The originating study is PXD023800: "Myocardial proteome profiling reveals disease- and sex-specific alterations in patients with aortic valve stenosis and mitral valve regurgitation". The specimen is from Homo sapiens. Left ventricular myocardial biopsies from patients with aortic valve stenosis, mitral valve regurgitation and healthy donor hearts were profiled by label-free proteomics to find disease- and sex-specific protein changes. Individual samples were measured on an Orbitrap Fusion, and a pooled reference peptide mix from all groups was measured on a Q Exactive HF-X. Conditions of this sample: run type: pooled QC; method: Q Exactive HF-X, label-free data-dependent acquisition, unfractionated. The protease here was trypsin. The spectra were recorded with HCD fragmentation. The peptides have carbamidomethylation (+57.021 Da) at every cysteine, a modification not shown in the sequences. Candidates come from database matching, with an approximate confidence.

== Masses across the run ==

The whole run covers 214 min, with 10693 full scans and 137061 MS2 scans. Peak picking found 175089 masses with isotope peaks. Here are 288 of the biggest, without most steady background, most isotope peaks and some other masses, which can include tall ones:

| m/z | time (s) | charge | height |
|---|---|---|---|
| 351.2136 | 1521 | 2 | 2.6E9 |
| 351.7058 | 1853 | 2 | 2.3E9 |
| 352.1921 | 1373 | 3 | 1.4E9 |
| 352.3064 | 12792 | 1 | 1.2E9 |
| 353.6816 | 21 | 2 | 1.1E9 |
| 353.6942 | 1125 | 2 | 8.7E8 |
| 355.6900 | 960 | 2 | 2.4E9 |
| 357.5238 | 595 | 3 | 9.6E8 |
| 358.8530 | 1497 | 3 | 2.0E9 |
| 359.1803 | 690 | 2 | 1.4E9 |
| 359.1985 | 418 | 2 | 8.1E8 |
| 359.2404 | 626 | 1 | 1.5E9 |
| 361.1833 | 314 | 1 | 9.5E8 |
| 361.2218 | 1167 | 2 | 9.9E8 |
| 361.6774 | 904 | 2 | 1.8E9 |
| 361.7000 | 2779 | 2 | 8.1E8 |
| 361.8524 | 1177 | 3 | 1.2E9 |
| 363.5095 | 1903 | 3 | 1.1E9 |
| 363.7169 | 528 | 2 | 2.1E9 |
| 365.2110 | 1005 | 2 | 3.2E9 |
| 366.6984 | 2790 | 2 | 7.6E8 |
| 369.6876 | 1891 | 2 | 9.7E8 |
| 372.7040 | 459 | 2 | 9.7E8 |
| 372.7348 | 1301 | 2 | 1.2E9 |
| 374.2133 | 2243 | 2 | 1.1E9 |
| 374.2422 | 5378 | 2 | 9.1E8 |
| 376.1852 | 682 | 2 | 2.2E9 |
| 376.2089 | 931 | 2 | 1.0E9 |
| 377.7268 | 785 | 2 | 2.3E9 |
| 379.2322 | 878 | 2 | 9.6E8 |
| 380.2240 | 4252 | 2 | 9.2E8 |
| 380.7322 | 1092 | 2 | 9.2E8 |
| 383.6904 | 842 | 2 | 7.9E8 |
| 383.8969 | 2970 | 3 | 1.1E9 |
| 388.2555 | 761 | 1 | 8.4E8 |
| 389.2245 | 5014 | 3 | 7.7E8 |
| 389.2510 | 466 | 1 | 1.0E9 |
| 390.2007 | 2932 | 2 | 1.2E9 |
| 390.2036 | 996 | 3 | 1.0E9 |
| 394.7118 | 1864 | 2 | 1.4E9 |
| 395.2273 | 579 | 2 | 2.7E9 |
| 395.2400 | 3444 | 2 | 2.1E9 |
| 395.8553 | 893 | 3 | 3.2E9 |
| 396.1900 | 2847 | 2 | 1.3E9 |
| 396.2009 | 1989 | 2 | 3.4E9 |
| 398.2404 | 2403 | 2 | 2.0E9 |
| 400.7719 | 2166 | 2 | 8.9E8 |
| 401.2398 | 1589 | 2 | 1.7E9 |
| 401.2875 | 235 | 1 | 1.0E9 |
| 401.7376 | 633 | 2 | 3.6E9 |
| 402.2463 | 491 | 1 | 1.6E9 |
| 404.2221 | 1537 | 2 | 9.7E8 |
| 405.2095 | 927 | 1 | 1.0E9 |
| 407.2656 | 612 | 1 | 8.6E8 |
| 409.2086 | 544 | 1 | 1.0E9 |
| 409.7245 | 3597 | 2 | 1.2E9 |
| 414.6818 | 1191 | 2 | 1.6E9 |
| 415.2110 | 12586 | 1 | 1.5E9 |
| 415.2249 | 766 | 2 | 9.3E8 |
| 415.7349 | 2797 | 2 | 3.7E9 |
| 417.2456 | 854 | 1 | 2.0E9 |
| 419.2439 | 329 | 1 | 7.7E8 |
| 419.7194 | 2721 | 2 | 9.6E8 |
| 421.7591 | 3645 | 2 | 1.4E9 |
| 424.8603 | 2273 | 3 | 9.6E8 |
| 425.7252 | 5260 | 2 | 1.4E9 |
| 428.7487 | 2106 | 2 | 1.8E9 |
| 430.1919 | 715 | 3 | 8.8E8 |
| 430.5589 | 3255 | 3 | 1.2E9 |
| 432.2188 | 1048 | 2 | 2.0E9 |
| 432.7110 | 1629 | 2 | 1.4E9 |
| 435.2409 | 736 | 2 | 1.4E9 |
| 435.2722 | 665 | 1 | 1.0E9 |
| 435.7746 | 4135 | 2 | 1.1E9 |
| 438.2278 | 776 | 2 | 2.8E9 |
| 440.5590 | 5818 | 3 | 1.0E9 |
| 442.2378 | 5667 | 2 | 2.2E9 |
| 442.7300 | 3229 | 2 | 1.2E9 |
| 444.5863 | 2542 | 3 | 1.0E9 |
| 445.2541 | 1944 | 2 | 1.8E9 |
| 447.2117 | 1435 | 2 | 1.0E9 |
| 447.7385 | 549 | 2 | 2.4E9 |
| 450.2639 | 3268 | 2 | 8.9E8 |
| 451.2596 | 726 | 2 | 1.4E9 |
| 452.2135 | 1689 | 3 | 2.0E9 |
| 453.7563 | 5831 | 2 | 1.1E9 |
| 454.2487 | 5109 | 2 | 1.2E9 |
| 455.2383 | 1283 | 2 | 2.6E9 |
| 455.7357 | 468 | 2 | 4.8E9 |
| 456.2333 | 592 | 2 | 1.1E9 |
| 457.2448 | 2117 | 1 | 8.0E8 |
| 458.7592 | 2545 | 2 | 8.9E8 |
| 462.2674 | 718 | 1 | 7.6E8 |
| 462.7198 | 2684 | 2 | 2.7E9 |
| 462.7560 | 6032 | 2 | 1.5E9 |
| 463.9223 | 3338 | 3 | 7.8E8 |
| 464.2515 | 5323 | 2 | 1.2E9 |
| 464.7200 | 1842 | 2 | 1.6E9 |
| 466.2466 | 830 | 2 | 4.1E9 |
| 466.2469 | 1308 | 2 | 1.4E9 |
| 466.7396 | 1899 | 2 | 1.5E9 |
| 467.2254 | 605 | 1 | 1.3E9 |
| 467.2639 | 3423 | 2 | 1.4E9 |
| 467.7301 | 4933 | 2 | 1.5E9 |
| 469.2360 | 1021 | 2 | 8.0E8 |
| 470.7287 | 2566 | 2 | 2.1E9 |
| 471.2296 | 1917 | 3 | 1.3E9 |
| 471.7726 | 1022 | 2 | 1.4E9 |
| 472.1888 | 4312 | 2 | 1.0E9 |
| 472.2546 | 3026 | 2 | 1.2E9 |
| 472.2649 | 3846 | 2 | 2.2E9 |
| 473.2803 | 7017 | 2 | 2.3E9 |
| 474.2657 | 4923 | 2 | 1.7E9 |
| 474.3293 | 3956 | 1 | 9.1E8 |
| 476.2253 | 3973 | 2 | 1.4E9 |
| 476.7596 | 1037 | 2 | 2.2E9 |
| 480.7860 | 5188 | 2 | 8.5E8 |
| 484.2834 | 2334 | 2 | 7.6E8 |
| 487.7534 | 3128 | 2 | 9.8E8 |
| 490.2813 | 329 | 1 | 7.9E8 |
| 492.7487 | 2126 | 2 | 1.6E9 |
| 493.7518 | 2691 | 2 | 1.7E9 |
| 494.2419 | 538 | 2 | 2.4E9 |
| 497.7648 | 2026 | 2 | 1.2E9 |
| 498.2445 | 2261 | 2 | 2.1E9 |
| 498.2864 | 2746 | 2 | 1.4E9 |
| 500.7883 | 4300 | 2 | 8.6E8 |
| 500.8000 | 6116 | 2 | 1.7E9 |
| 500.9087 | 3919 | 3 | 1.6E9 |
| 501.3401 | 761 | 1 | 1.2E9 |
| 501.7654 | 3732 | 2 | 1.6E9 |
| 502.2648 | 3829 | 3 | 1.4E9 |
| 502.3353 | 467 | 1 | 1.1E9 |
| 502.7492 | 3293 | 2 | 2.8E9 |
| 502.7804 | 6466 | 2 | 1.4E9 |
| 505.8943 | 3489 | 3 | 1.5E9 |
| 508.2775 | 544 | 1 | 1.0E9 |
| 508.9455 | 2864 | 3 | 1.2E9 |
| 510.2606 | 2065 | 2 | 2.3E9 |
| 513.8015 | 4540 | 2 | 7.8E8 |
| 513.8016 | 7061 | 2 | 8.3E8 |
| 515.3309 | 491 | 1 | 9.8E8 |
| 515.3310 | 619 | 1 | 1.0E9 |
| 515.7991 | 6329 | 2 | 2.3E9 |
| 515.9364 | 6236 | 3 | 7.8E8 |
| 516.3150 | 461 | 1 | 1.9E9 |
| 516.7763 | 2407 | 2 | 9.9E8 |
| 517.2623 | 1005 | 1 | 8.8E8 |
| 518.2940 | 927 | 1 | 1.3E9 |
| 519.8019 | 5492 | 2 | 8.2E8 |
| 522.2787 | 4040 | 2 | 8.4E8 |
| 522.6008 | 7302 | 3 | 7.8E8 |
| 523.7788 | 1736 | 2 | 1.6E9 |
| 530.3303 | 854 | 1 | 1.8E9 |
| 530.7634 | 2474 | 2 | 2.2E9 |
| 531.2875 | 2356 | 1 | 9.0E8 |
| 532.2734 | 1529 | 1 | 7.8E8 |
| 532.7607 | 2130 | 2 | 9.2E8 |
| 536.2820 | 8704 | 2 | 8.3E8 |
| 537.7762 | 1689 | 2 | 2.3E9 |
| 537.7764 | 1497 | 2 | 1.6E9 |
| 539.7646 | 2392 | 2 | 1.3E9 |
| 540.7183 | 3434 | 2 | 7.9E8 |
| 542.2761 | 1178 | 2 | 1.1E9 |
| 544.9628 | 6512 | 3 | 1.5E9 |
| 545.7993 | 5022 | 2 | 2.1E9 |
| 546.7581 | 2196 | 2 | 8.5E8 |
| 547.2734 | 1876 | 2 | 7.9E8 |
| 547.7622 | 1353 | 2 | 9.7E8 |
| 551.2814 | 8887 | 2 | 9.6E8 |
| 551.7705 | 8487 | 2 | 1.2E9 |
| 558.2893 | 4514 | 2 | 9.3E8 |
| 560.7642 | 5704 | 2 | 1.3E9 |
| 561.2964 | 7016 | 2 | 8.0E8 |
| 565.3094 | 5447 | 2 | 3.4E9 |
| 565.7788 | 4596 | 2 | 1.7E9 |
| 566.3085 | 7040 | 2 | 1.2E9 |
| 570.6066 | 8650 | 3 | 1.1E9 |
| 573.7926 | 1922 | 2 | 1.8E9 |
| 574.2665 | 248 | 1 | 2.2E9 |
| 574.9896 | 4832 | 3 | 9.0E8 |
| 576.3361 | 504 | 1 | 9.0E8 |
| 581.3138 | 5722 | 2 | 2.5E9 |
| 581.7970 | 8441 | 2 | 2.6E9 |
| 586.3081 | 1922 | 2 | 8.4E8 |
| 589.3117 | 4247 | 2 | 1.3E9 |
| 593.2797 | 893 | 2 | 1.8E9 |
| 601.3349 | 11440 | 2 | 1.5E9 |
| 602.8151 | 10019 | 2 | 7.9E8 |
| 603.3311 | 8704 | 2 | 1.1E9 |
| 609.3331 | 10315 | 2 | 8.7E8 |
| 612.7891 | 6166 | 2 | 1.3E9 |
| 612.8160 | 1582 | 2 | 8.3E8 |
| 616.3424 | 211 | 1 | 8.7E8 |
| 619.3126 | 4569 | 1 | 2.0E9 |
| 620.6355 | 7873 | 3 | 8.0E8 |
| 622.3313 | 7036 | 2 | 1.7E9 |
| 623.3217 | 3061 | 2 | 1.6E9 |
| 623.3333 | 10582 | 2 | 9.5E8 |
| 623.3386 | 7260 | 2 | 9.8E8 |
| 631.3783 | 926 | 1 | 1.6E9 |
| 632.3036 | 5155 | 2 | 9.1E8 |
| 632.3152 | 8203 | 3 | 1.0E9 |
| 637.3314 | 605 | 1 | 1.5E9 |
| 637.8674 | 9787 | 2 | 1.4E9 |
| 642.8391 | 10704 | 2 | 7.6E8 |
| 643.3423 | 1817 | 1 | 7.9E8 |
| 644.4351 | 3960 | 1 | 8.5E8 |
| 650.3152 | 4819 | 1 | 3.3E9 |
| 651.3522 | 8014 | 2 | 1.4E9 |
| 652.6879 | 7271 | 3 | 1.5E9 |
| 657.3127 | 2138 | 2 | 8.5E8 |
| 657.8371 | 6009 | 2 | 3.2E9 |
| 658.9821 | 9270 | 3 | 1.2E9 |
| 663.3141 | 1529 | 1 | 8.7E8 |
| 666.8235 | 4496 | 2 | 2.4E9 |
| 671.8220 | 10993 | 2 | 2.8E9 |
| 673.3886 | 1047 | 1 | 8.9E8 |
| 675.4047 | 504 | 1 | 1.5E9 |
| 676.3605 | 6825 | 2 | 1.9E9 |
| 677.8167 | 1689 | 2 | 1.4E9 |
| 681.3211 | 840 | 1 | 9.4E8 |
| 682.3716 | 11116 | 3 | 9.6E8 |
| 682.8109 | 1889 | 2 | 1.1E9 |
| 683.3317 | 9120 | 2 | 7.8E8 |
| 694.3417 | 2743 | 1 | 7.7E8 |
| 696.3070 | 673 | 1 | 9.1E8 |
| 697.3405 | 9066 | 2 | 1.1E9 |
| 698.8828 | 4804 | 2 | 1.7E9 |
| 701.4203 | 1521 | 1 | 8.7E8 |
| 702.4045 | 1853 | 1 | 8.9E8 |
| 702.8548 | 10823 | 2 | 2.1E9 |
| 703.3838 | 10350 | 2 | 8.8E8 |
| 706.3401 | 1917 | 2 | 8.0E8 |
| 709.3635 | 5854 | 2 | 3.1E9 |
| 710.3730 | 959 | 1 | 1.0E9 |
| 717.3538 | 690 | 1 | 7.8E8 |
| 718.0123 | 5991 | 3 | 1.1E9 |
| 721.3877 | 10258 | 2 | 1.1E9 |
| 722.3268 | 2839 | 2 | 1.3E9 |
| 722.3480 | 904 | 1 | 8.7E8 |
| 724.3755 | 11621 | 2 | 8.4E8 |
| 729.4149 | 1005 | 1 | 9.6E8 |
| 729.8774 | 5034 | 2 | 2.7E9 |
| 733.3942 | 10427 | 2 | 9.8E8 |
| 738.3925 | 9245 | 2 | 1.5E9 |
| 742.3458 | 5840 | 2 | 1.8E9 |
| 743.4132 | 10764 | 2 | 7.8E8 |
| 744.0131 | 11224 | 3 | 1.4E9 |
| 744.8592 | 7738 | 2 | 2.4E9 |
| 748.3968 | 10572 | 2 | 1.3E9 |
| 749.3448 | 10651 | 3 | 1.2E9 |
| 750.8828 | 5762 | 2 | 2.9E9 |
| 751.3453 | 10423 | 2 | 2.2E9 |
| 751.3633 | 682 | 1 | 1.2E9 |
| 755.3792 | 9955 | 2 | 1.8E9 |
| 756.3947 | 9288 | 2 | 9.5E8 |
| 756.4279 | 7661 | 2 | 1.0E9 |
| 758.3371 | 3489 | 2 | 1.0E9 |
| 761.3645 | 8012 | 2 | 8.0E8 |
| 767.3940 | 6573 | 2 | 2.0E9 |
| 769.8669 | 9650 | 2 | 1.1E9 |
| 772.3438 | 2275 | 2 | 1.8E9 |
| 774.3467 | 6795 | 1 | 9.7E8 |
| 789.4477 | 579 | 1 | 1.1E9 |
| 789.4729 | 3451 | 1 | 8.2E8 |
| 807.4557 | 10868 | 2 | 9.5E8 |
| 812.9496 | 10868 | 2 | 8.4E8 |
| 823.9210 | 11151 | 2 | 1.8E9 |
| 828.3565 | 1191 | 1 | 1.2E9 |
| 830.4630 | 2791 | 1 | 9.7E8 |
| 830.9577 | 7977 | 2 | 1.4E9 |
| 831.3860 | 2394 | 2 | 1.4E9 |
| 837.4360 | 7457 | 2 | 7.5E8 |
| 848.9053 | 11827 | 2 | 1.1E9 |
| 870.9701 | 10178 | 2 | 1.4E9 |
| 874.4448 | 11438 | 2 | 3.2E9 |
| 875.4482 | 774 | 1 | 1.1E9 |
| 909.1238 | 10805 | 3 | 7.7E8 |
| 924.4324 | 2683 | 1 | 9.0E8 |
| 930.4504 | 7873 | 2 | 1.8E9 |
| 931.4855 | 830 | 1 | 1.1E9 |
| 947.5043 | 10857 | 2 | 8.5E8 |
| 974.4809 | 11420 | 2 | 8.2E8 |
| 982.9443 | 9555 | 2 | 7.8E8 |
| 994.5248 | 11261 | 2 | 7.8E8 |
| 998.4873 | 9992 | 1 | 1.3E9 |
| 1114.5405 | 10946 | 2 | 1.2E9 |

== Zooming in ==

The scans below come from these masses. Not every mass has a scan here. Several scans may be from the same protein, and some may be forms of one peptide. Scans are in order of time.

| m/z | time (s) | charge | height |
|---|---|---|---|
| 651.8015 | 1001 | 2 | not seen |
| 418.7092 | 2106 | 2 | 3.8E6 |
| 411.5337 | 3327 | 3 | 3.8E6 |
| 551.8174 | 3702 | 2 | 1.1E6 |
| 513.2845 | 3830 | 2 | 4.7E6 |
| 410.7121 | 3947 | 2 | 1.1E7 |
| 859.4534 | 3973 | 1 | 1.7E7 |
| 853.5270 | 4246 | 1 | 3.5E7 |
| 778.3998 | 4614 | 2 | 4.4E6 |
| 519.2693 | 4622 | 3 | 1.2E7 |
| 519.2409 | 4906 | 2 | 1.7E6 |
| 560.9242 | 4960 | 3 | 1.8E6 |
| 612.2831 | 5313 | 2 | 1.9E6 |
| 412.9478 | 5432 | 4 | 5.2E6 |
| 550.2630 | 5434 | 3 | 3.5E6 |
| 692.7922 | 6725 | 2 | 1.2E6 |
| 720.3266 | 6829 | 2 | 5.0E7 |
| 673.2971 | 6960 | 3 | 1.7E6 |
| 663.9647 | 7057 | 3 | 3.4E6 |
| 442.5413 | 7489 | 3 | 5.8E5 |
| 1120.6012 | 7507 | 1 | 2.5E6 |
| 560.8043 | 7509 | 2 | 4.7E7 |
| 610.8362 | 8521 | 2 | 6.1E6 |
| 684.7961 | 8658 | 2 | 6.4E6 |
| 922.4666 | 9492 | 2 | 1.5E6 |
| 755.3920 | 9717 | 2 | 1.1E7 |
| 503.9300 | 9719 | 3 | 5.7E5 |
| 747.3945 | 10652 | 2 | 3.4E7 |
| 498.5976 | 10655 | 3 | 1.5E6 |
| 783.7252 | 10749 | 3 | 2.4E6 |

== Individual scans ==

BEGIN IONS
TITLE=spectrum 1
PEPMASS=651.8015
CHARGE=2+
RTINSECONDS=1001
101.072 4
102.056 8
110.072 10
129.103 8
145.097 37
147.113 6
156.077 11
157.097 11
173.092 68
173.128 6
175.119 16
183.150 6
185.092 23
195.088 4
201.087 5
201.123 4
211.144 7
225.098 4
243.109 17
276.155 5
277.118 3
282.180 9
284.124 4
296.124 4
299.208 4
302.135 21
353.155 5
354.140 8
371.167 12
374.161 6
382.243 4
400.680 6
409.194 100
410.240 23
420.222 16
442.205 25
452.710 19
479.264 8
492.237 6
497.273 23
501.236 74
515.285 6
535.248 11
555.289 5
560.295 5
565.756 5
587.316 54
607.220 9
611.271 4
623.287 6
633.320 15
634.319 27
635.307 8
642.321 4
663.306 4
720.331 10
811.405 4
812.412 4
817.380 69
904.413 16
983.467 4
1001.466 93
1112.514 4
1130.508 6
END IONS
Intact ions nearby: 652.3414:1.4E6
Candidate peptides:
- TAEPSPGQDGTSR (near certain)
Peak assignments: 409.194 is y8^2, 1001.466 is y10, 501.236 is y10^2, 817.380 is y8, 173.092 is b2, 145.097 is a2, 185.092 is internal PS, 302.135 is b3, 452.710 is y9^2, 420.222 is y4, 175.119 is y1, 904.413 is y9, 157.097 is internal PS-CO, 535.248 is y5, 720.331 is y7, 102.056 is immonium E, 1130.508 is y11, 400.680 is y8-NH3^2, 201.087 is internal AE, 565.756 is y11^2, 663.306 is y6, 101.072 is immonium Q, 284.124 is b3-H2O

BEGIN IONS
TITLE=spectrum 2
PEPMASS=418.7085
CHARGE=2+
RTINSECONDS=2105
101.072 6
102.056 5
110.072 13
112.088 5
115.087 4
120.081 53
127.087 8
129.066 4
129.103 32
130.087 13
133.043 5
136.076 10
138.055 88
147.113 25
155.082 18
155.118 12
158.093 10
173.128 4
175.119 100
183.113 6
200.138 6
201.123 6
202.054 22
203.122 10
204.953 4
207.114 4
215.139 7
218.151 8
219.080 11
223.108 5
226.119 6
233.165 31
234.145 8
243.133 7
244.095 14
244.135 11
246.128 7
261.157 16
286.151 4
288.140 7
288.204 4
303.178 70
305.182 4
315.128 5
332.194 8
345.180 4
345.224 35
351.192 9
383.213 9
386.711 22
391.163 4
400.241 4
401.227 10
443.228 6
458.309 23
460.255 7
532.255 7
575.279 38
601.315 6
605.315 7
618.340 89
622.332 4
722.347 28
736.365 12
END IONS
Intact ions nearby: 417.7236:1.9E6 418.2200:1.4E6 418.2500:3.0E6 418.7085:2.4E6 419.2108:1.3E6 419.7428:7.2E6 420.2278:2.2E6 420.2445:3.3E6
Candidate peptides:
- AM[Oxidation]CIGLR (near certain)
Peak assignments: 175.119 is y1, 618.340 is y5, 345.224 is y3, 458.309 is y4, 386.711 is p-CH4SO^2, 155.082 is b2-CH4SO, 219.080 is b2, 158.093 is y1-NH3, 601.315 is y5-NH3, 112.088 is immonium R-NH3, 133.043 is immonium C(cam), 288.204 is y2

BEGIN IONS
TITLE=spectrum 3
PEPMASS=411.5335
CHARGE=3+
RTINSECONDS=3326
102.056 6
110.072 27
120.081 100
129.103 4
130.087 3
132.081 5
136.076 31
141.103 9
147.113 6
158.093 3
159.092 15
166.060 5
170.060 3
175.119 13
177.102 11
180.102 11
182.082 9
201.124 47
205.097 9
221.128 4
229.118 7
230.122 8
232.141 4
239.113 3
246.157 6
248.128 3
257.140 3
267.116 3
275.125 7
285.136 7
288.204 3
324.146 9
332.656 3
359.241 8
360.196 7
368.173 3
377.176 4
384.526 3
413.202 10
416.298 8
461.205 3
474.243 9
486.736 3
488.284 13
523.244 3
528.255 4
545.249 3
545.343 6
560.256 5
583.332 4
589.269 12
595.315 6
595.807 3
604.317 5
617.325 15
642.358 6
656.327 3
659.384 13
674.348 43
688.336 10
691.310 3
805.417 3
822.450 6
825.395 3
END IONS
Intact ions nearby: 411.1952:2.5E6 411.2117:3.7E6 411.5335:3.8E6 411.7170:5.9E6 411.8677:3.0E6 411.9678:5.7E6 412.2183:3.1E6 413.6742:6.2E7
Candidate peptides:
- LM[Oxidation]FHVDNGAGR (near certain)
Peak assignments: 120.081 is immonium F, 110.072 is immonium H, 175.119 is y1, 589.269 is y6, 413.202 is y8^2, 688.336 is y7, 474.243 is y5, 360.196 is y4, 560.256 is y10^2, 528.255 is y10-CH4SO^2, 232.141 is y2, 486.736 is y9^2, 158.093 is y1-NH3, 825.395 is y8, 545.249 is b4
Looks chimeric with: FGEEIAR, charge 2, m/z 411.21; its peaks: 205.097 is b2, 246.157 is y2, 359.241 is y3, 488.284 is y4, 617.325 is y5, 674.348 is y6

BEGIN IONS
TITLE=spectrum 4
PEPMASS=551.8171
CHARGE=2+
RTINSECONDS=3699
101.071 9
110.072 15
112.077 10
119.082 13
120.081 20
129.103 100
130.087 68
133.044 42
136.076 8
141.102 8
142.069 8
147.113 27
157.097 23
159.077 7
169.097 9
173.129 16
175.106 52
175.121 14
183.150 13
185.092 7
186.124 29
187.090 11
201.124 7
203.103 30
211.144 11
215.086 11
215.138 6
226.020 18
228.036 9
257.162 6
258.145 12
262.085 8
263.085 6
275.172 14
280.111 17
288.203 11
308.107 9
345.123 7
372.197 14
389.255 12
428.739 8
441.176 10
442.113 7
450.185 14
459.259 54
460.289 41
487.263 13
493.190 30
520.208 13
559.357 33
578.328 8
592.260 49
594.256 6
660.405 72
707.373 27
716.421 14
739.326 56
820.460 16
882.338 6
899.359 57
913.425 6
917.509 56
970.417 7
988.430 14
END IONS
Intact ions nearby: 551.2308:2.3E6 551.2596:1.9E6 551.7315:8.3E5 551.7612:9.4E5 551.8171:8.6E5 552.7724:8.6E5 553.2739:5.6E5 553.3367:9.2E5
Candidate peptides:
- GKPLEVNFAK (near certain)
Peak assignments: 129.103 is y1-H2O, 130.087 is y1-NH3, 917.509 is y8, 459.259 is y8^2, 186.124 is b2, 147.113 is y1, 707.373 is y6, 120.081 is immonium F, 820.460 is y7, 169.097 is b2-NH3, 578.328 is y5, 201.124 is y2-NH3

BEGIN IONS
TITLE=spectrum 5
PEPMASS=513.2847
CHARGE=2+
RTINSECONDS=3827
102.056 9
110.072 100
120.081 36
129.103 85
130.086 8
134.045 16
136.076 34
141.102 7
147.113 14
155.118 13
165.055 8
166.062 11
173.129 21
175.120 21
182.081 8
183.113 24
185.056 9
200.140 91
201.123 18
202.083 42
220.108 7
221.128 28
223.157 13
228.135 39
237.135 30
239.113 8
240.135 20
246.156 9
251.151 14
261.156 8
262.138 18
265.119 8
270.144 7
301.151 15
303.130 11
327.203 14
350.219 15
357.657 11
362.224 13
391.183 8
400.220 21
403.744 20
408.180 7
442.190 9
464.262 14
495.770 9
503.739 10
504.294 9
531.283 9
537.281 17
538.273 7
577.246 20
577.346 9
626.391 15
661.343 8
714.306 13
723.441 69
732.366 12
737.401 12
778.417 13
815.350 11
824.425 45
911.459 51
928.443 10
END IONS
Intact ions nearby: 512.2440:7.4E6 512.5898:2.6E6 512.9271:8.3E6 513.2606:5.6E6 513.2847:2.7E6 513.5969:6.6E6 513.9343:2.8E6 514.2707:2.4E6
Candidate peptides: none found

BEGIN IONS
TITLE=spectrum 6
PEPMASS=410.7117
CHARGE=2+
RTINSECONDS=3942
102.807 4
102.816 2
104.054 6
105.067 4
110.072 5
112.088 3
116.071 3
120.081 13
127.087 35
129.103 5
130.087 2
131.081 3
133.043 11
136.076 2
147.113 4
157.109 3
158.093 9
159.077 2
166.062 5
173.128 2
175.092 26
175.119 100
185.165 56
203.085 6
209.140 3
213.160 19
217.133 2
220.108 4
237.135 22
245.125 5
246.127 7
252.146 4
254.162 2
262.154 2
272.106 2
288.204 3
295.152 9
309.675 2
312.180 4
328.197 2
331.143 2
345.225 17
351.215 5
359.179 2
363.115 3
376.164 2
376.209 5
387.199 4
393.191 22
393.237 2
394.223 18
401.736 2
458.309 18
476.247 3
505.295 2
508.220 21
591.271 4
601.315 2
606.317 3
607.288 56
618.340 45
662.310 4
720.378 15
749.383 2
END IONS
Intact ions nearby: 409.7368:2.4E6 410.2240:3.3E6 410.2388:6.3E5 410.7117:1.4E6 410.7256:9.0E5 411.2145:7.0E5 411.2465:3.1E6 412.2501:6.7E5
Relative to scan 2, this peptide measures about 15.99 Da lighter. Recurring here: that scan's y1, y2, y3, y4 and y5. Moved by the same mass: scan 2's b2 to 203.085.
Candidate peptides:
- AMCIGLR (near certain)
Peak assignments: 175.119 is y1, 618.340 is y5, 175.092 is a2, 458.309 is y4, 345.225 is y3, 133.043 is immonium C(cam), 158.093 is y1-NH3, 104.054 is immonium M, 203.085 is b2, 112.088 is immonium R-NH3, 363.115 is b3, 288.204 is y2, 157.109 is y1-H2O, 601.315 is y5-NH3, 749.383 is y6, 328.197 is y3-NH3, 309.675 is y5^2, 331.143 is internal CIG

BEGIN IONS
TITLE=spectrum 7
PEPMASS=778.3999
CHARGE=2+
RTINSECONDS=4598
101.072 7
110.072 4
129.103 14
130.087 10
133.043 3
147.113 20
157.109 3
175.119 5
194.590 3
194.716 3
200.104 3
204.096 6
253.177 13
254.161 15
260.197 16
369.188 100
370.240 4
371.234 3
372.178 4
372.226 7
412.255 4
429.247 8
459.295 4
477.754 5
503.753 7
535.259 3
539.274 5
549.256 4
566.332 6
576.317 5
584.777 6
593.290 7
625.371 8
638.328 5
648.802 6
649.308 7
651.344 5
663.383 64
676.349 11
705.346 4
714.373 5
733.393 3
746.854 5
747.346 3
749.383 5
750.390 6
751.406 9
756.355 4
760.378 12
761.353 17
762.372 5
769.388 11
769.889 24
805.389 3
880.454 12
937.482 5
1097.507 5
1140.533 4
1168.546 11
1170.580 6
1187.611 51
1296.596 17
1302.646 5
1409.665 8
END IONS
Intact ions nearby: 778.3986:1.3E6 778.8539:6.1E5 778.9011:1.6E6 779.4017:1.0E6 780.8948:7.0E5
Candidate peptides:
- RPDPATIEGCAQLK (near certain)
Peak assignments: 369.188 is b3, 1187.611 is y11, 769.889 is p-NH3^2, 147.113 is y1, 1296.596 is b12, 260.197 is y2, 254.161 is b2, 129.103 is y1-H2O, 880.454 is b8, 676.349 is y6, 769.388 is p-H2O^2, 1168.546 is b11, 130.087 is y1-NH3, 751.406 is b7, 1409.665 is b13, 101.072 is immonium Q, 649.308 is b12^2 M+1, 584.777 is b11^2, 648.802 is b12^2, 1170.580 is y11-NH3, 1302.646 is y12, 638.328 is b6, 1097.507 is b10, 937.482 is b9, 549.256 is b10^2, 459.295 is y4, 705.346 is b13^2, 200.104 is internal AQ, 805.389 is y7, 371.234 is y3-NH3, 733.393 is b7-H2O, 133.043 is immonium C(cam)

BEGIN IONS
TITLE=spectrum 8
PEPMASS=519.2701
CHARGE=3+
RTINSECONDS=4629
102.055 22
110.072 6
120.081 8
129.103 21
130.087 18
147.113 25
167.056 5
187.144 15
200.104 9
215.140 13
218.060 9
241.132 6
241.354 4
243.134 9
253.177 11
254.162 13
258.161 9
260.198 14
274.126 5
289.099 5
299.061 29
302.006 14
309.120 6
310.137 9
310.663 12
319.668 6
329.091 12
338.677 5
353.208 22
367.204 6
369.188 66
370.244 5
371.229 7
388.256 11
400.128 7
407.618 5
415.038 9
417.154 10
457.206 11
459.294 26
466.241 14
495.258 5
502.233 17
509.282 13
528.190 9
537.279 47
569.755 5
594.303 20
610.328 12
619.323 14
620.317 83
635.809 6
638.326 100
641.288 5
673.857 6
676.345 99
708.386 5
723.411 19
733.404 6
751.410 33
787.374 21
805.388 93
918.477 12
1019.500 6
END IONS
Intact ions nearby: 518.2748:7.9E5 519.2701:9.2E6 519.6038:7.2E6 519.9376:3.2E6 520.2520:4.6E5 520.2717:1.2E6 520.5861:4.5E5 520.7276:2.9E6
The same neutral mass as scan 7, at another charge. Recurring here: scan 7's b3, b6, b7, y1, y2, y4, y6 and y7.
Candidate peptides:
- RPDPATIEGCAQLK (near certain)
Peak assignments: 638.326 is b6, 676.345 is y6, 805.388 is y7, 620.317 is b6-H2O, 369.188 is b3, 537.279 is b5, 751.410 is b7, 459.294 is y4, 147.113 is y1, 102.055 is immonium E, 129.103 is y1-H2O, 787.374 is y7-H2O, 594.303 is y11^2, 723.411 is a7, 130.087 is y1-NH3, 187.144 is internal TI-CO, 466.241 is b4, 619.323 is y5, 260.198 is y2, 509.282 is a5, 254.162 is b2, 215.140 is internal TI, 918.477 is y8, 610.328 is a6, 310.663 is b6-H2O^2, 388.256 is y3, 417.154 is internal GCAQ, 243.134 is internal IE, 218.060 is internal GC, 200.104 is internal AQ, 371.229 is y3-NH3, 319.668 is b6^2, 367.204 is b7-H2O^2, 733.404 is b7-H2O, 289.099 is internal GCA, 370.244 is y3-H2O, 338.677 is y6^2

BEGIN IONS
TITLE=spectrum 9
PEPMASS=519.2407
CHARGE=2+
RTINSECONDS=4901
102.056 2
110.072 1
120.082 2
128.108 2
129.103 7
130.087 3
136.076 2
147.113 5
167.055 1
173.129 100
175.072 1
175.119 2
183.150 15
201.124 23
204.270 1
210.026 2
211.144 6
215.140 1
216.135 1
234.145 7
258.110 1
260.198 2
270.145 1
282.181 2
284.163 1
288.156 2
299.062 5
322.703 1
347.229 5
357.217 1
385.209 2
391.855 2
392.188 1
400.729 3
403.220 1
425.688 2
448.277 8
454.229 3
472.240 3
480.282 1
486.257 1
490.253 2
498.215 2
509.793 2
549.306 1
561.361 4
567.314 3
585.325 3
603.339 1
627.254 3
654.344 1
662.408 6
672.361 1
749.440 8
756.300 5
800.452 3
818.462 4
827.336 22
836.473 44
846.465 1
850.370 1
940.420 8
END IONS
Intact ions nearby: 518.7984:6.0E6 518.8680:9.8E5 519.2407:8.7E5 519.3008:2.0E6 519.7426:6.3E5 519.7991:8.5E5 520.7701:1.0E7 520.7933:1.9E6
Candidate peptides:
- PLAEEYCR (near certain)
Peak assignments: 827.336 is y6, 183.150 is a2, 940.420 is y7, 211.144 is b2, 756.300 is y5, 627.254 is y4, 175.119 is y1, 498.215 is y3, 136.076 is immonium Y, 102.056 is immonium E, 282.181 is b3

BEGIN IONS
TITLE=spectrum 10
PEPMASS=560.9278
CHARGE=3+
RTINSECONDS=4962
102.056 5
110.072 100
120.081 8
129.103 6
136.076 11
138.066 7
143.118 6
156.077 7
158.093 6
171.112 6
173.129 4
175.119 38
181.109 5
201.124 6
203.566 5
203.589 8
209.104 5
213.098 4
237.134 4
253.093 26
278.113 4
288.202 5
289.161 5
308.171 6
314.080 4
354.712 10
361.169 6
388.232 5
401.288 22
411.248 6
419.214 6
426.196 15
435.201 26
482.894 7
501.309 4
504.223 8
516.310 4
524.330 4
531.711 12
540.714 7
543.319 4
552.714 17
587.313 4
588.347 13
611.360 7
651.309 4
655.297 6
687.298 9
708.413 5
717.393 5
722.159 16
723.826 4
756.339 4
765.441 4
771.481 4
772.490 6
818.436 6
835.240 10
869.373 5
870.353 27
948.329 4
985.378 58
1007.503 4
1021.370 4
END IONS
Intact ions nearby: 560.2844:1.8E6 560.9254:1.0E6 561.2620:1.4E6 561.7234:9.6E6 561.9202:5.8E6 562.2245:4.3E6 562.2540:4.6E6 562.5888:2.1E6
Candidate peptides: no peptide assigned

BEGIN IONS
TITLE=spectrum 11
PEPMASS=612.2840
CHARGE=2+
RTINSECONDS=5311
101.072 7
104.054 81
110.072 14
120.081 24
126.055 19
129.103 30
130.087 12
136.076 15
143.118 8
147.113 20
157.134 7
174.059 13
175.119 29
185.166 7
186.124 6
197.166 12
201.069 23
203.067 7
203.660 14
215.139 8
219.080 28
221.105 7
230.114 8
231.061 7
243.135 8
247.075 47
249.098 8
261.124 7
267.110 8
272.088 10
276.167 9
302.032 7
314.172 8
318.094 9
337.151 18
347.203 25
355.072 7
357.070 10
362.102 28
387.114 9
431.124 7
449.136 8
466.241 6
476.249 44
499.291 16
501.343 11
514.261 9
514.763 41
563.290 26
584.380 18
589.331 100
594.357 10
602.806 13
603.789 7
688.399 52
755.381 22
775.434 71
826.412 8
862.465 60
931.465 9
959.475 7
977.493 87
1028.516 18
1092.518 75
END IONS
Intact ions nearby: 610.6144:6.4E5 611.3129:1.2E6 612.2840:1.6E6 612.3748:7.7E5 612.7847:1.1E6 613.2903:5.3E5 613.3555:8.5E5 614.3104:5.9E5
Candidate peptides:
- MDDSSVLEATR (near certain)
Peak assignments: 589.331 is y5, 977.493 is y9, 104.054 is immonium M, 1092.518 is y10, 775.434 is y7, 862.465 is y8, 688.399 is y6, 247.075 is b2, 476.249 is y4, 175.119 is y1, 219.080 is a2, 362.102 is b3, 347.203 is y3, 318.094 is internal DDS, 276.167 is y2, 449.136 is b4, 314.172 is internal LEA, 215.139 is internal LE-CO, 243.135 is internal LE, 431.124 is b4-H2O, 203.067 is internal DS, 231.061 is internal DD, 959.475 is y9-H2O

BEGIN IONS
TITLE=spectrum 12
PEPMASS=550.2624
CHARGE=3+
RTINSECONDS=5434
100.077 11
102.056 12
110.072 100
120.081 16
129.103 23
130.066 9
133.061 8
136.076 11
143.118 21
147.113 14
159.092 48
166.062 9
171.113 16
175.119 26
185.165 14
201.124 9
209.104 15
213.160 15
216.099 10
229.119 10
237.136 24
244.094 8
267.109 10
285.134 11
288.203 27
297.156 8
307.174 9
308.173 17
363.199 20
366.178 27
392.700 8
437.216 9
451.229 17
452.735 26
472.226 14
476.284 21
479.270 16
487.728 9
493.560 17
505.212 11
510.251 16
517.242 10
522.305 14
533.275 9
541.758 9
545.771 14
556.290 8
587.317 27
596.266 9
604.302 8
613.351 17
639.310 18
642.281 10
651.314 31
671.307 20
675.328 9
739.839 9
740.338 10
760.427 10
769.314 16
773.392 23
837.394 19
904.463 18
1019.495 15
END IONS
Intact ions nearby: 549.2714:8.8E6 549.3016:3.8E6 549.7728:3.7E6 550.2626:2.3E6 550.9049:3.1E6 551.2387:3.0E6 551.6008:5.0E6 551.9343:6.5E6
Candidate peptides:
- VAHFGYHWSLM[Oxidation]ER (near certain)
Peak assignments: 110.072 is immonium H, 159.092 is immonium W, 651.314 is y5, 587.317 is y5-CH4SO, 175.119 is y1, 773.392 is y6-CH4SO, 143.118 is a2, 671.307 is y10^2, 837.394 is y6, 639.310 is y10-CH4SO^2, 493.560 is y11^3, 308.173 is b3, 120.081 is immonium F, 171.113 is b2, 102.056 is immonium E, 136.076 is immonium Y, 517.242 is y12^3, 740.338 is y11^2 M+1, 487.728 is y7^2, 675.328 is b6, 739.839 is y11^2

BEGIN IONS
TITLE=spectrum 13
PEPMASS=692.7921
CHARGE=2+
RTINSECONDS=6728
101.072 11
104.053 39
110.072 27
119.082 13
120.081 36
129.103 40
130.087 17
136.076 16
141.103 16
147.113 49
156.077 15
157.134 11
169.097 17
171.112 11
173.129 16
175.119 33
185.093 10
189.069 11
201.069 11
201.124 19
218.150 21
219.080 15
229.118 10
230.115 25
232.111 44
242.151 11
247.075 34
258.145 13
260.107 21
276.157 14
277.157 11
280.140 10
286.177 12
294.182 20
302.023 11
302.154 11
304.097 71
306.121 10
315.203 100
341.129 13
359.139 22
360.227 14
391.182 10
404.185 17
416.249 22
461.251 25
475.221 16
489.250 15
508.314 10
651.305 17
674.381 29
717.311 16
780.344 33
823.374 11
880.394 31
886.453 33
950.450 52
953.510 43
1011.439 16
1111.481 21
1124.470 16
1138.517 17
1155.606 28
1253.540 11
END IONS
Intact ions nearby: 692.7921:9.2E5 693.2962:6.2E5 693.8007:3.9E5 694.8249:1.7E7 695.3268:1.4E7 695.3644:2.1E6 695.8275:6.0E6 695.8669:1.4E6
Candidate peptides:
- MDGMGIEM[Oxidation]IDEK (near certain)
Peak assignments: 304.097 is b3, 950.450 is y8, 147.113 is y1, 129.103 is y1-H2O, 104.053 is immonium M, 247.075 is b2, 886.453 is y8-CH4SO, 780.344 is y6, 651.305 is y5, 130.087 is y1-NH3, 1138.517 is y10, 219.080 is a2, 276.157 is y2, 258.145 is y2-H2O, 302.154 is internal MGI, 1253.540 is y11, 391.182 is y3

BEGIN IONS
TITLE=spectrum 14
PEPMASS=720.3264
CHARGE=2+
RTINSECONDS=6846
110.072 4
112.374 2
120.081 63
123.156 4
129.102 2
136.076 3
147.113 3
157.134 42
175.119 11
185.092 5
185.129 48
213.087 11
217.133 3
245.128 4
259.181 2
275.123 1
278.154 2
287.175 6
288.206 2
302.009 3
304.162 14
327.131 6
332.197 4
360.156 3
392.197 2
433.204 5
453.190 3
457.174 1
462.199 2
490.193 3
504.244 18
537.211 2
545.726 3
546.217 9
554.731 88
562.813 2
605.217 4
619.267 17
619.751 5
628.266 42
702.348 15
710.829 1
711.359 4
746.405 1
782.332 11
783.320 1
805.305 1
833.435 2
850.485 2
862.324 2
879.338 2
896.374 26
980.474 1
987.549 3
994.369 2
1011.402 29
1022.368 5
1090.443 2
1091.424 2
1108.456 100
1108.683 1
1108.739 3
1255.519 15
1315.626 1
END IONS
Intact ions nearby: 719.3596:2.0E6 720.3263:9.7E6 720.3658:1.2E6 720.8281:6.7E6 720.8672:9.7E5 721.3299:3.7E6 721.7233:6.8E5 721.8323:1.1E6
Candidate peptides:
- AIFPDNYDAEER (near certain)
Peak assignments: 1108.456 is y9, 554.731 is y9^2, 120.081 is immonium F, 185.129 is b2, 628.266 is y10^2, 157.134 is a2, 1011.402 is y8, 896.374 is y7, 504.244 is y4, 619.267 is y5, 1255.519 is y10, 304.162 is y2, 213.087 is internal PD, 175.119 is y1, 782.332 is y6, 546.217 is y9-NH3^2, 327.131 is internal PDN, 185.092 is internal PD-CO, 619.751 is y10-NH3^2, 433.204 is y3, 332.197 is b3, 245.128 is internal FP, 605.217 is internal PDNYD, 490.193 is internal PDNY, 217.133 is internal FP-CO, 136.076 is immonium Y, 545.726 is y9-H2O^2, 360.156 is internal FPD, 1090.443 is y9-H2O, 1091.424 is y9-NH3, 994.369 is y8-NH3

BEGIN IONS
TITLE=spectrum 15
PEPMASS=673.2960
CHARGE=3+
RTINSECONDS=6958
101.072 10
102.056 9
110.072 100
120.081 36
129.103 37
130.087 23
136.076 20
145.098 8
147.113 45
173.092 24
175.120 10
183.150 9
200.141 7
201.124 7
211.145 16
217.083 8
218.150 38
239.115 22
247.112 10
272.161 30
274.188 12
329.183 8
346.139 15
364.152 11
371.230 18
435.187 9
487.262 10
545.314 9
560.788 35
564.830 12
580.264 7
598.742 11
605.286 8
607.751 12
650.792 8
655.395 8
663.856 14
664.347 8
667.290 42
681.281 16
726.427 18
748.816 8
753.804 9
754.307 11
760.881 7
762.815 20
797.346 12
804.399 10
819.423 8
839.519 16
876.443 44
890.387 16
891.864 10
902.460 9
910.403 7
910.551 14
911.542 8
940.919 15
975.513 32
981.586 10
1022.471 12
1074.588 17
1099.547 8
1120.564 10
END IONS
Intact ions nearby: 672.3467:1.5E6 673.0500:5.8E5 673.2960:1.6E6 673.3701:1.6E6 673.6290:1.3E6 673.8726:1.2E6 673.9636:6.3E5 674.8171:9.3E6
Candidate peptides:
- HTAEYQEHW[Dioxidation]FYFEAK (very likely)
Peak assignments: 110.072 is immonium H, 147.113 is y1, 667.290 is p-H2O^3, 218.150 is y2, 129.103 is y1-H2O, 120.081 is immonium F, 173.092 is internal TA, 130.087 is y1-NH3, 239.115 is b2, 136.076 is immonium Y, 762.815 is b11^2, 890.387 is y13^2, 681.281 is b10^2, 346.139 is internal AEY-H2O, 940.919 is y14^2, 607.751 is b9^2, 1022.471 is y7, 598.742 is b9-H2O^2, 364.152 is internal AEY, 754.307 is b11-NH3^2, 804.399 is y6, 891.864 is b13-H2O^2, 101.072 is immonium Q, 102.056 is immonium E, 753.804 is b11-H2O^2, 329.183 is y3-H2O, 145.098 is internal TA-CO, 200.141 is y2-H2O, 201.124 is y2-NH3, 580.264 is y8^2

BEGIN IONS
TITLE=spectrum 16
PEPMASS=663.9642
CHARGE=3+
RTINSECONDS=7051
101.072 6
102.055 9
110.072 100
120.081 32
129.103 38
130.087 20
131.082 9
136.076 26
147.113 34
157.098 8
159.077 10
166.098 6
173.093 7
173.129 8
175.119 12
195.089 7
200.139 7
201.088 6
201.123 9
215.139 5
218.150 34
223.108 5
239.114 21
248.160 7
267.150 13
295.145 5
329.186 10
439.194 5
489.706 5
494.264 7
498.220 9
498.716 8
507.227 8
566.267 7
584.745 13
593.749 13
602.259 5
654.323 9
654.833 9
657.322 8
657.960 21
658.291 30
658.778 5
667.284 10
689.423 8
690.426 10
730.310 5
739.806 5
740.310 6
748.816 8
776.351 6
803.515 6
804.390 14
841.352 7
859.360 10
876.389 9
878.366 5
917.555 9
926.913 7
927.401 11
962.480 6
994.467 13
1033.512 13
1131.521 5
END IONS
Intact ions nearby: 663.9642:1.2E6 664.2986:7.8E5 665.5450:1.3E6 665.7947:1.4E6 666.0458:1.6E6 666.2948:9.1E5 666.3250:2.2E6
Compared with scan 15, this peptide measures about 28.00 Da lighter. Shared peaks include scan 15's b2, y1, y2 and y6. Moved by the same mass, divided by the ion's charge: that scan's b9^2 to 593.749, b10^2 to 667.284, b11^2 to 748.816, y7 to 994.467, y8^2 to 566.267.
Candidate peptides:
- HTAEYQEHW[Trp->Kynurenin]FYFEAK (very likely)
Peak assignments: 110.072 is immonium H, 129.103 is y1-H2O, 218.150 is y2, 147.113 is y1, 120.081 is immonium F, 658.291 is p-NH3^3, 136.076 is immonium Y, 239.114 is b2, 657.960 is p-H2O^3, 130.087 is y1-NH3, 804.390 is y6, 593.749 is b9^2, 584.745 is b9-H2O^2, 994.467 is y7, 329.186 is y3-H2O, 667.284 is b10^2, 859.360 is b7, 201.123 is y2-NH3, 876.389 is y13^2, 102.055 is immonium E, 748.816 is b11^2, 657.322 is y5, 498.716 is b8^2, 841.352 is b7-H2O, 200.139 is y2-H2O, 494.264 is y4, 926.913 is y14^2, 566.267 is y8^2, 173.093 is internal TA, 101.072 is immonium Q, 776.351 is y11^2, 740.310 is b11-H2O^2 M+1, 201.088 is internal AE, 739.806 is b11-H2O^2, 730.310 is b6, 602.259 is b5, 439.194 is b4, 878.366 is b13-NH3^2, 1131.521 is y8, 489.706 is b8-H2O^2

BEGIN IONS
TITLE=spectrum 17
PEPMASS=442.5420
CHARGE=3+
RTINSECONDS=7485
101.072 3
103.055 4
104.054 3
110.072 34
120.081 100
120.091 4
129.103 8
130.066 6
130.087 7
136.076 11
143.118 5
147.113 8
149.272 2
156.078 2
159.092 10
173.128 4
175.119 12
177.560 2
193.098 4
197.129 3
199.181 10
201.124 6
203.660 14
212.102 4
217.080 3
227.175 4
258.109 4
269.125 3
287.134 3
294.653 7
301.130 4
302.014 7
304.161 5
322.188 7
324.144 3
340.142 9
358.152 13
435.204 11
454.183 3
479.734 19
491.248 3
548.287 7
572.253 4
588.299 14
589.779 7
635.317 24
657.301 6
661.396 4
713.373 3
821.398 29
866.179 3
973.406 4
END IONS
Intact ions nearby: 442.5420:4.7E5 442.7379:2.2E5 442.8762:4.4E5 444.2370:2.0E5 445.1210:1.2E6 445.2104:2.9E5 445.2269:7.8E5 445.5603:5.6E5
Candidate peptides:
- FGYHWSLMER (near certain)
Peak assignments: 120.081 is immonium F, 110.072 is immonium H, 821.398 is y6, 635.317 is y5, 479.734 is y7^2, 358.152 is internal GYH, 175.119 is y1, 435.204 is y3, 136.076 is immonium Y, 159.092 is immonium W, 548.287 is y4, 589.779 is y9^2, 201.124 is internal SL, 304.161 is y2, 301.130 is internal YH, 173.128 is internal SL-CO, 104.054 is immonium M, 287.134 is y2-NH3, 324.144 is internal HW

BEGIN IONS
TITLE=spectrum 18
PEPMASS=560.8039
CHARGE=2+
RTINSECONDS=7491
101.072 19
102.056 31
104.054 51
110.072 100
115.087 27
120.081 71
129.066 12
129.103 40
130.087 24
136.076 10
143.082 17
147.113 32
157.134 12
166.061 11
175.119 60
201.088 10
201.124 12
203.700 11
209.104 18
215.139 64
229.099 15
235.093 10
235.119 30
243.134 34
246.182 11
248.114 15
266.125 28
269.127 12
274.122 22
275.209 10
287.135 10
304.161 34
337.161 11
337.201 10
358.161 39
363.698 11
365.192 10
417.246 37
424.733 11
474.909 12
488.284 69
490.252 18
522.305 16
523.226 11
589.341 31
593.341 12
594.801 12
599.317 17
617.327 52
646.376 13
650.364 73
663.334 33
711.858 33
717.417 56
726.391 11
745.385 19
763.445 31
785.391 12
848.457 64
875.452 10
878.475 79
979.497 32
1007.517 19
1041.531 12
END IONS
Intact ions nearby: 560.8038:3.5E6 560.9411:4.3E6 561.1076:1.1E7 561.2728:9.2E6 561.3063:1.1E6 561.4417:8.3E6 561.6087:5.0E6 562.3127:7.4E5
Candidate peptides:
- LEDLGAALYR (near certain)
Peak assignments: 878.475 is y8, 650.364 is y6, 215.139 is a2, 175.119 is y1, 358.161 is b3, 243.134 is b2, 763.445 is y7, 102.056 is immonium E, 1007.517 is y9, 522.305 is y4, 593.341 is y5, 136.076 is immonium Y

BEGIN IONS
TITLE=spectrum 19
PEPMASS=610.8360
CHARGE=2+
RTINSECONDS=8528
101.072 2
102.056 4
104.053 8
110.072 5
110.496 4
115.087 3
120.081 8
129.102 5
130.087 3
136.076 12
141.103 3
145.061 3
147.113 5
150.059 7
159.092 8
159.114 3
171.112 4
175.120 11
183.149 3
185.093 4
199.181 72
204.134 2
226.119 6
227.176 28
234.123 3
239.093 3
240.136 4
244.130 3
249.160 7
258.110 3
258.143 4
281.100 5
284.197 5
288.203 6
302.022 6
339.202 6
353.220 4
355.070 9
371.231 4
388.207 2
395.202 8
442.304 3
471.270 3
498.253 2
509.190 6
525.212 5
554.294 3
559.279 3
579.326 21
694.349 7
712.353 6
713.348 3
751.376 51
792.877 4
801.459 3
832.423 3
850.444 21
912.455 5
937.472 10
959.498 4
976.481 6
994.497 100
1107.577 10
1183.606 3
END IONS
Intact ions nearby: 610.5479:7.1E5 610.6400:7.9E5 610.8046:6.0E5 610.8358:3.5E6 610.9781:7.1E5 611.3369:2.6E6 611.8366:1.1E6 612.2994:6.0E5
Candidate peptides:
- LLGSVGDALGYR (near certain)
Peak assignments: 994.497 is y10, 199.181 is a2, 751.376 is y7, 227.176 is b2, 850.444 is y8, 579.326 is y5, 136.076 is immonium Y, 175.120 is y1, 937.472 is y9, 1107.577 is y11, 395.202 is y3, 694.349 is y6, 976.481 is y10-H2O, 226.119 is internal GSV-H2O, 284.197 is b3, 240.136 is internal LGS-H2O, 258.143 is internal LGS, 371.231 is b4, 171.112 is internal LG, 353.220 is b4-H2O, 145.061 is internal GS, 832.423 is y8-H2O, 244.130 is internal GSV, 554.294 is y11^2

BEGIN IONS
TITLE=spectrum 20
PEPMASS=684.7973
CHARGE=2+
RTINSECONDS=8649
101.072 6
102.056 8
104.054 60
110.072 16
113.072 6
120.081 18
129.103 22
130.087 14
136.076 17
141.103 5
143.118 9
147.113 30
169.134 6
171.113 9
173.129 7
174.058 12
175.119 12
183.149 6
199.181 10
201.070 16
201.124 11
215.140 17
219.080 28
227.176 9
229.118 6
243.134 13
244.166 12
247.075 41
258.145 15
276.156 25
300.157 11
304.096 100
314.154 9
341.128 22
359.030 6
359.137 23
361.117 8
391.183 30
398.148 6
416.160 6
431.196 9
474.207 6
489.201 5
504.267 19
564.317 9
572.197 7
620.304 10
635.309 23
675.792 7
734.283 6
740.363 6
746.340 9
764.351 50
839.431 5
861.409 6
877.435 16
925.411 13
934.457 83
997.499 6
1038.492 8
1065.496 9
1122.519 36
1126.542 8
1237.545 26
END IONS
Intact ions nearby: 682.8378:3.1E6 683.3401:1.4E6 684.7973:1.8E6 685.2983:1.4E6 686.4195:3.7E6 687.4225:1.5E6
Relative to scan 13, the neutral mass is about 15.99 Da lighter. Recurring here: that scan's b2, b3, y1, y2 and y3. Moved by the same mass: that scan's y5 to 635.309, y6 to 764.351, y8 to 934.457, y10 to 1122.519, y11 to 1237.545.
Candidate peptides:
- MDGMGIEMIDEK (near certain)
Peak assignments: 304.096 is b3, 934.457 is y8, 104.054 is immonium M, 764.351 is y6, 247.075 is b2, 1122.519 is y10, 391.183 is y3, 147.113 is y1, 219.080 is a2, 1237.545 is y11, 276.156 is y2, 635.309 is y5, 129.103 is y1-H2O, 504.267 is y4, 877.435 is y7, 258.145 is y2-H2O, 130.087 is y1-NH3, 300.157 is internal GIE, 201.124 is internal ID-CO, 1065.496 is y9, 143.118 is internal GI-CO, 746.340 is y6-H2O, 431.196 is internal MGIE, 171.113 is internal GI, 361.117 is internal DGMG, 102.056 is immonium E, 675.792 is p-H2O^2, 734.283 is b7, 229.118 is internal ID, 489.201 is internal EMID
Looks chimeric with: LEESAVTVMFDK, charge 2, m/z 684.84; its peaks: 243.134 is b2, 740.363 is y6, 839.431 is y7, 997.499 is y9, 1126.542 is y10

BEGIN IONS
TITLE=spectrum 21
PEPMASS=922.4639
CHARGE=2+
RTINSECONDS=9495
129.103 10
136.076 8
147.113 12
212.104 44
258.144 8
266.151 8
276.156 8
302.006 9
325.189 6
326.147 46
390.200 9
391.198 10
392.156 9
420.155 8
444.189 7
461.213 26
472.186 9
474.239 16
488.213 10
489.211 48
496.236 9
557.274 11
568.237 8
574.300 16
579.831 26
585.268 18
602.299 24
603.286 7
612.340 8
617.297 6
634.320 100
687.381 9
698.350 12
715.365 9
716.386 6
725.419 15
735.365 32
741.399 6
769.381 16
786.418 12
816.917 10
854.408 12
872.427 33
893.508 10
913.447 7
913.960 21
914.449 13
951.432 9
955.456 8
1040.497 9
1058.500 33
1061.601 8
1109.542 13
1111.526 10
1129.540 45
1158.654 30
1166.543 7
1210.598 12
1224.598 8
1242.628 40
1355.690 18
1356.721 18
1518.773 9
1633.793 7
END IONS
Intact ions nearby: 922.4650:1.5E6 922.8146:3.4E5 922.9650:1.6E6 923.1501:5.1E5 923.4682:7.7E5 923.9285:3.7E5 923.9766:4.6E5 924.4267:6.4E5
Candidate peptides:
- PNNYLLAWHTPFNEK (near certain)
Peak assignments: 634.320 is y5, 489.211 is b4, 326.147 is b3, 1129.540 is y9, 212.104 is b2, 1242.628 is y10, 872.427 is y7, 1058.500 is y8, 735.365 is y6, 461.213 is a4, 602.299 is b5, 913.960 is p-NH3^2, 585.268 is b5-NH3, 1355.690 is y11, 769.381 is b7-NH3, 574.300 is a5, 1109.542 is b9, 1210.598 is b10, 147.113 is y1, 786.418 is b7, 698.350 is b6-NH3, 854.408 is y7-H2O, 1111.526 is y9-H2O, 391.198 is internal NYL, 816.917 is y13^2, 488.213 is internal PFNE, 129.103 is y1-H2O, 472.186 is b4-NH3, 715.365 is b6, 392.156 is internal NNY, 687.381 is a6, 390.200 is y3, 1040.497 is y8-H2O, 1518.773 is y12, 1224.598 is y10-H2O, 258.144 is y2-H2O, 276.156 is y2, 955.456 is b8-NH3, 136.076 is immonium Y, 913.447 is p-H2O^2, 617.297 is y5-NH3

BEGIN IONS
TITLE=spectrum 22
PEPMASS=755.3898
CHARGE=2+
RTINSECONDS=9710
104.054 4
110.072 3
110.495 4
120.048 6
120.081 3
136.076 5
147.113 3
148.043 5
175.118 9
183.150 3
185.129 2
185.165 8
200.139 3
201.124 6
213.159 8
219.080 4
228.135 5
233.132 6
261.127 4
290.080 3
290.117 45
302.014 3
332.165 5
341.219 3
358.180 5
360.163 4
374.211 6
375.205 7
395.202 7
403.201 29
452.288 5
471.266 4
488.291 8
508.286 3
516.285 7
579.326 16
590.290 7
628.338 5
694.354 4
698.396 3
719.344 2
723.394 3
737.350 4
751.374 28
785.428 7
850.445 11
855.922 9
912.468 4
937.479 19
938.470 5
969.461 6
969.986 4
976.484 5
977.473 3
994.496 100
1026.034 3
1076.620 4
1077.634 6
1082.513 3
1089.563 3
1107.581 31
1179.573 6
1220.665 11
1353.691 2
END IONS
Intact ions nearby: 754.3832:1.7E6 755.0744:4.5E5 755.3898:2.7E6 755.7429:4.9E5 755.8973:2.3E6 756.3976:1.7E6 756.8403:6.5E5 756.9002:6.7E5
Compared with scan 19, the neutral mass is about 289.11 Da heavier. Shared peaks include that scan's y3, y5, y6, y7, y8, y9, y10 and y11. Shifted by that mass: scan 19's b2 to 516.285 (b5 here).
Candidate peptides:
- AAM[Oxidation]LLGSVGDALGYR (near certain)
Peak assignments: 994.496 is y10, 290.117 is b3, 1107.581 is y11, 403.201 is b4, 751.374 is y7, 937.479 is y9, 579.326 is y5, 1220.665 is y12, 850.445 is y8, 175.118 is y1, 488.291 is a5, 516.285 is b5, 375.205 is a4, 395.202 is y3, 233.132 is internal M[Oxidation]L-CO, 374.211 is internal M[Oxidation]LL, 332.165 is internal AM[Oxidation]L, 136.076 is immonium Y, 452.288 is b5-CH4SO, 976.484 is y10-H2O, 104.054 is immonium M, 219.080 is internal AM[Oxidation], 694.354 is y6, 261.127 is internal M[Oxidation]L, 723.394 is p-CH4SO^2, 508.286 is y4, 977.473 is y10-NH3, 1089.563 is y11-H2O, 185.129 is internal AL

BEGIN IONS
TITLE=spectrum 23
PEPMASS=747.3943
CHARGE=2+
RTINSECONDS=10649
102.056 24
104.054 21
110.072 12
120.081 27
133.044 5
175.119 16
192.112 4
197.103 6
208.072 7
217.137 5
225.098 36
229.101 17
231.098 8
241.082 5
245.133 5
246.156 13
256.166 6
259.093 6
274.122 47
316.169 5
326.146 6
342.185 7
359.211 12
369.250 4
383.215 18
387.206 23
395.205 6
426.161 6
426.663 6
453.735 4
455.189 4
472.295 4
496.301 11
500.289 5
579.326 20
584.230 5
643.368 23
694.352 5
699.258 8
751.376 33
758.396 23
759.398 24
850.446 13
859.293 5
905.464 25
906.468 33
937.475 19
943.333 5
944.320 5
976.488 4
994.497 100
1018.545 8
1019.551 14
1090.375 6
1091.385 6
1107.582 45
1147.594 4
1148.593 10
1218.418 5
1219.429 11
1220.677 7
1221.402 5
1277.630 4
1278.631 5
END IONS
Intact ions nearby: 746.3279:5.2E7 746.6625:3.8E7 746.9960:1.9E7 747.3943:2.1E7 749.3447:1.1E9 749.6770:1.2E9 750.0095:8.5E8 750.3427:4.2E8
Against scan 22, this peptide measures about 15.99 Da lighter. The peaks in common include scan 22's y5, y6, y7, y8, y9, y10, y11 and y12. Shifted by that mass: scan 22's b3 to 274.122, b4 to 387.206, b5 to 500.289.
Candidate peptides:
- AAMLLGSVGDALGYR (near certain)
Peak assignments: 994.497 is y10, 274.122 is b3, 1107.582 is y11, 751.376 is y7, 387.206 is b4, 104.054 is immonium M, 579.326 is y5, 937.475 is y9, 175.119 is y1, 850.446 is y8, 359.211 is a4, 1220.677 is y12, 395.205 is y3, 316.169 is internal AML, 694.352 is y6, 245.133 is internal ML, 217.137 is internal ML-CO, 500.289 is b5, 976.488 is y10-H2O, 472.295 is a5

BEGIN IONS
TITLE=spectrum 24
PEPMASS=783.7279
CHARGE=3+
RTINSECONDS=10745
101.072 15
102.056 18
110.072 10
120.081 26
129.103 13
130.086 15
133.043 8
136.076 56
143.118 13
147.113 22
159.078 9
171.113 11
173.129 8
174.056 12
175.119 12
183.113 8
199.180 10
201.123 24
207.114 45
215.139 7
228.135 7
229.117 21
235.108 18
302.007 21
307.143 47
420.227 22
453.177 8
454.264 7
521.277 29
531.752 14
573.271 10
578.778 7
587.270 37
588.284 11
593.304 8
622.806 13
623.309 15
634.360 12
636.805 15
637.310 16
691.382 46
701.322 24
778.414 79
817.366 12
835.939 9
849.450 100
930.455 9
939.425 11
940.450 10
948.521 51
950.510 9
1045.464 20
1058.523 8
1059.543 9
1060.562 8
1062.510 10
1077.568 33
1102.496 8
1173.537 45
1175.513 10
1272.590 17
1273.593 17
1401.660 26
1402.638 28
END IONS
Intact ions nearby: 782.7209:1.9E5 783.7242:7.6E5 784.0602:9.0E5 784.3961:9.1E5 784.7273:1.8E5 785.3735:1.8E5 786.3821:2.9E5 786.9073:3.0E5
Candidate peptides:
- AYW[Dioxidation]QVHLDQVEVASGLTLCK (very likely)
Peak assignments: 849.450 is y8, 778.414 is y7, 136.076 is immonium Y, 948.521 is y9, 307.143 is y2, 691.382 is y6, 207.114 is a2, 1173.537 is b9, 587.270 is b9^2, 1077.568 is y10, 521.277 is y4, 1401.660 is b11, 701.322 is b11^2, 201.123 is internal LD-CO, 420.227 is y3, 147.113 is y1, 229.117 is internal LD, 1045.464 is b8, 102.056 is immonium E, 235.108 is b2, 1273.593 is b10 M+1, 1272.590 is b10, 637.310 is b10^2 M+1, 101.072 is immonium Q, 636.805 is b10^2, 130.086 is y1-NH3, 143.118 is internal VA-CO, 129.103 is y1-H2O, 634.360 is y5, 817.366 is b6, 171.113 is internal VA, 110.072 is immonium H, 930.455 is b7, 1059.543 is y10-H2O, 159.078 is internal AS, 133.043 is immonium C(cam), 453.177 is b3, 228.135 is internal QV, 215.139 is internal LT

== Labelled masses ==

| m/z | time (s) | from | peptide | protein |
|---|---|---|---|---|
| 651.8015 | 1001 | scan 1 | TAEPSPGQDGTSR | PALM2AKAP2 |
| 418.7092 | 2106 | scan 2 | AM[Oxidation]CIGLR | ADPRHL1 (or a close relative) |
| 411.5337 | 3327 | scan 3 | LM[Oxidation]FHVDNGAGR | LAMA2 |
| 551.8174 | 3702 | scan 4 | GKPLEVNFAK | LAMA2 |
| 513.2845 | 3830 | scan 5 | no label | - |
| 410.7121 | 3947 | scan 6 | AMCIGLR | ADPRHL1 (or a close relative) |
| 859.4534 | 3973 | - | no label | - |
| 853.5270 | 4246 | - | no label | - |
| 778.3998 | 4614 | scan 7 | RPDPATIEGCAQLK | ADPRHL1 |
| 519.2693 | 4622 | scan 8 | RPDPATIEGCAQLK | ADPRHL1 |
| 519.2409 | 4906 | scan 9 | PLAEEYCR | ADPRHL1 |
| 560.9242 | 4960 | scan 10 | no label | - |
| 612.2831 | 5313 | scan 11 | MDDSSVLEATR | a variant or close relative of PALM2AKAP2 |
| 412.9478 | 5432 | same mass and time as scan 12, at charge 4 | VAHFGYHWSLM[Oxidation]ER | NDUFA1 |
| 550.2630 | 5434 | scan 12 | VAHFGYHWSLM[Oxidation]ER | NDUFA1 |
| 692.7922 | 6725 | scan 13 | MDGMGIEM[Oxidation]IDEK | LAMA2 |
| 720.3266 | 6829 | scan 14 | AIFPDNYDAEER | ADPRHL1 |
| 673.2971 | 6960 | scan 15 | HTAEYQEHW[Dioxidation]FYFEAK | ADPRHL1 |
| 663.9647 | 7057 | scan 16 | HTAEYQEHW[Trp->Kynurenin]FYFEAK | ADPRHL1 |
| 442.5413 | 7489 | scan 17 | FGYHWSLMER | NDUFA1 |
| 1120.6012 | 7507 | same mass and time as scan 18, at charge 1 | LEDLGAALYR | ADPRHL1 |
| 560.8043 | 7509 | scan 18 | LEDLGAALYR | ADPRHL1 |
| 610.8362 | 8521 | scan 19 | LLGSVGDALGYR | ADPRHL1 |
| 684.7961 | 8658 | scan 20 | MDGMGIEMIDEK | LAMA2 |
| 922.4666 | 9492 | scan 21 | PNNYLLAWHTPFNEK | ADPRHL1 |
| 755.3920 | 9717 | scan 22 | AAM[Oxidation]LLGSVGDALGYR | ADPRHL1 |
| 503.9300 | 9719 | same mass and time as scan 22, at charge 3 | AAM[Oxidation]LLGSVGDALGYR | ADPRHL1 |
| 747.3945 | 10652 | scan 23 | AAMLLGSVGDALGYR | ADPRHL1 |
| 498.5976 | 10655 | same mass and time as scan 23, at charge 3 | AAMLLGSVGDALGYR | ADPRHL1 |
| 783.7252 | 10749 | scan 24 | AYW[Dioxidation]QVHLDQVEVASGLTLCK | CTSD |

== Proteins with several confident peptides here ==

- Scans 1 and 11: 2 peptides of PALM2-AKAP2 fusion protein (PALM2AKAP2, Q9Y2D5) or of its close relatives.
- Scans 2, 6, 7, 8, 9, 14, 15, 16, 18, 19, 21, 22 and 23: 9 peptides of Inactive ADP-ribosyltransferase ARH2 (ADPRHL1, Q8NDY3). These scans cover residues 6-20, 98-126, 136-142, 201-208, 213-227, 245-256 and 339-348 of its 354 residues. 1 of the peptides could also come from a close relative.
- Scans 3, 4, 13 and 20: 3 peptides of Laminin subunit alpha-2 (LAMA2, P24043). These scans cover residues 2985-3007 and 3098-3107 of its 3122 residues.
- Scans 12 and 17: 2 peptides of NADH dehydrogenase [ubiquinone] 1 alpha subcomplex subunit 1 (NDUFA1, O15239). These scans cover residues 38-50 of its 70 residues.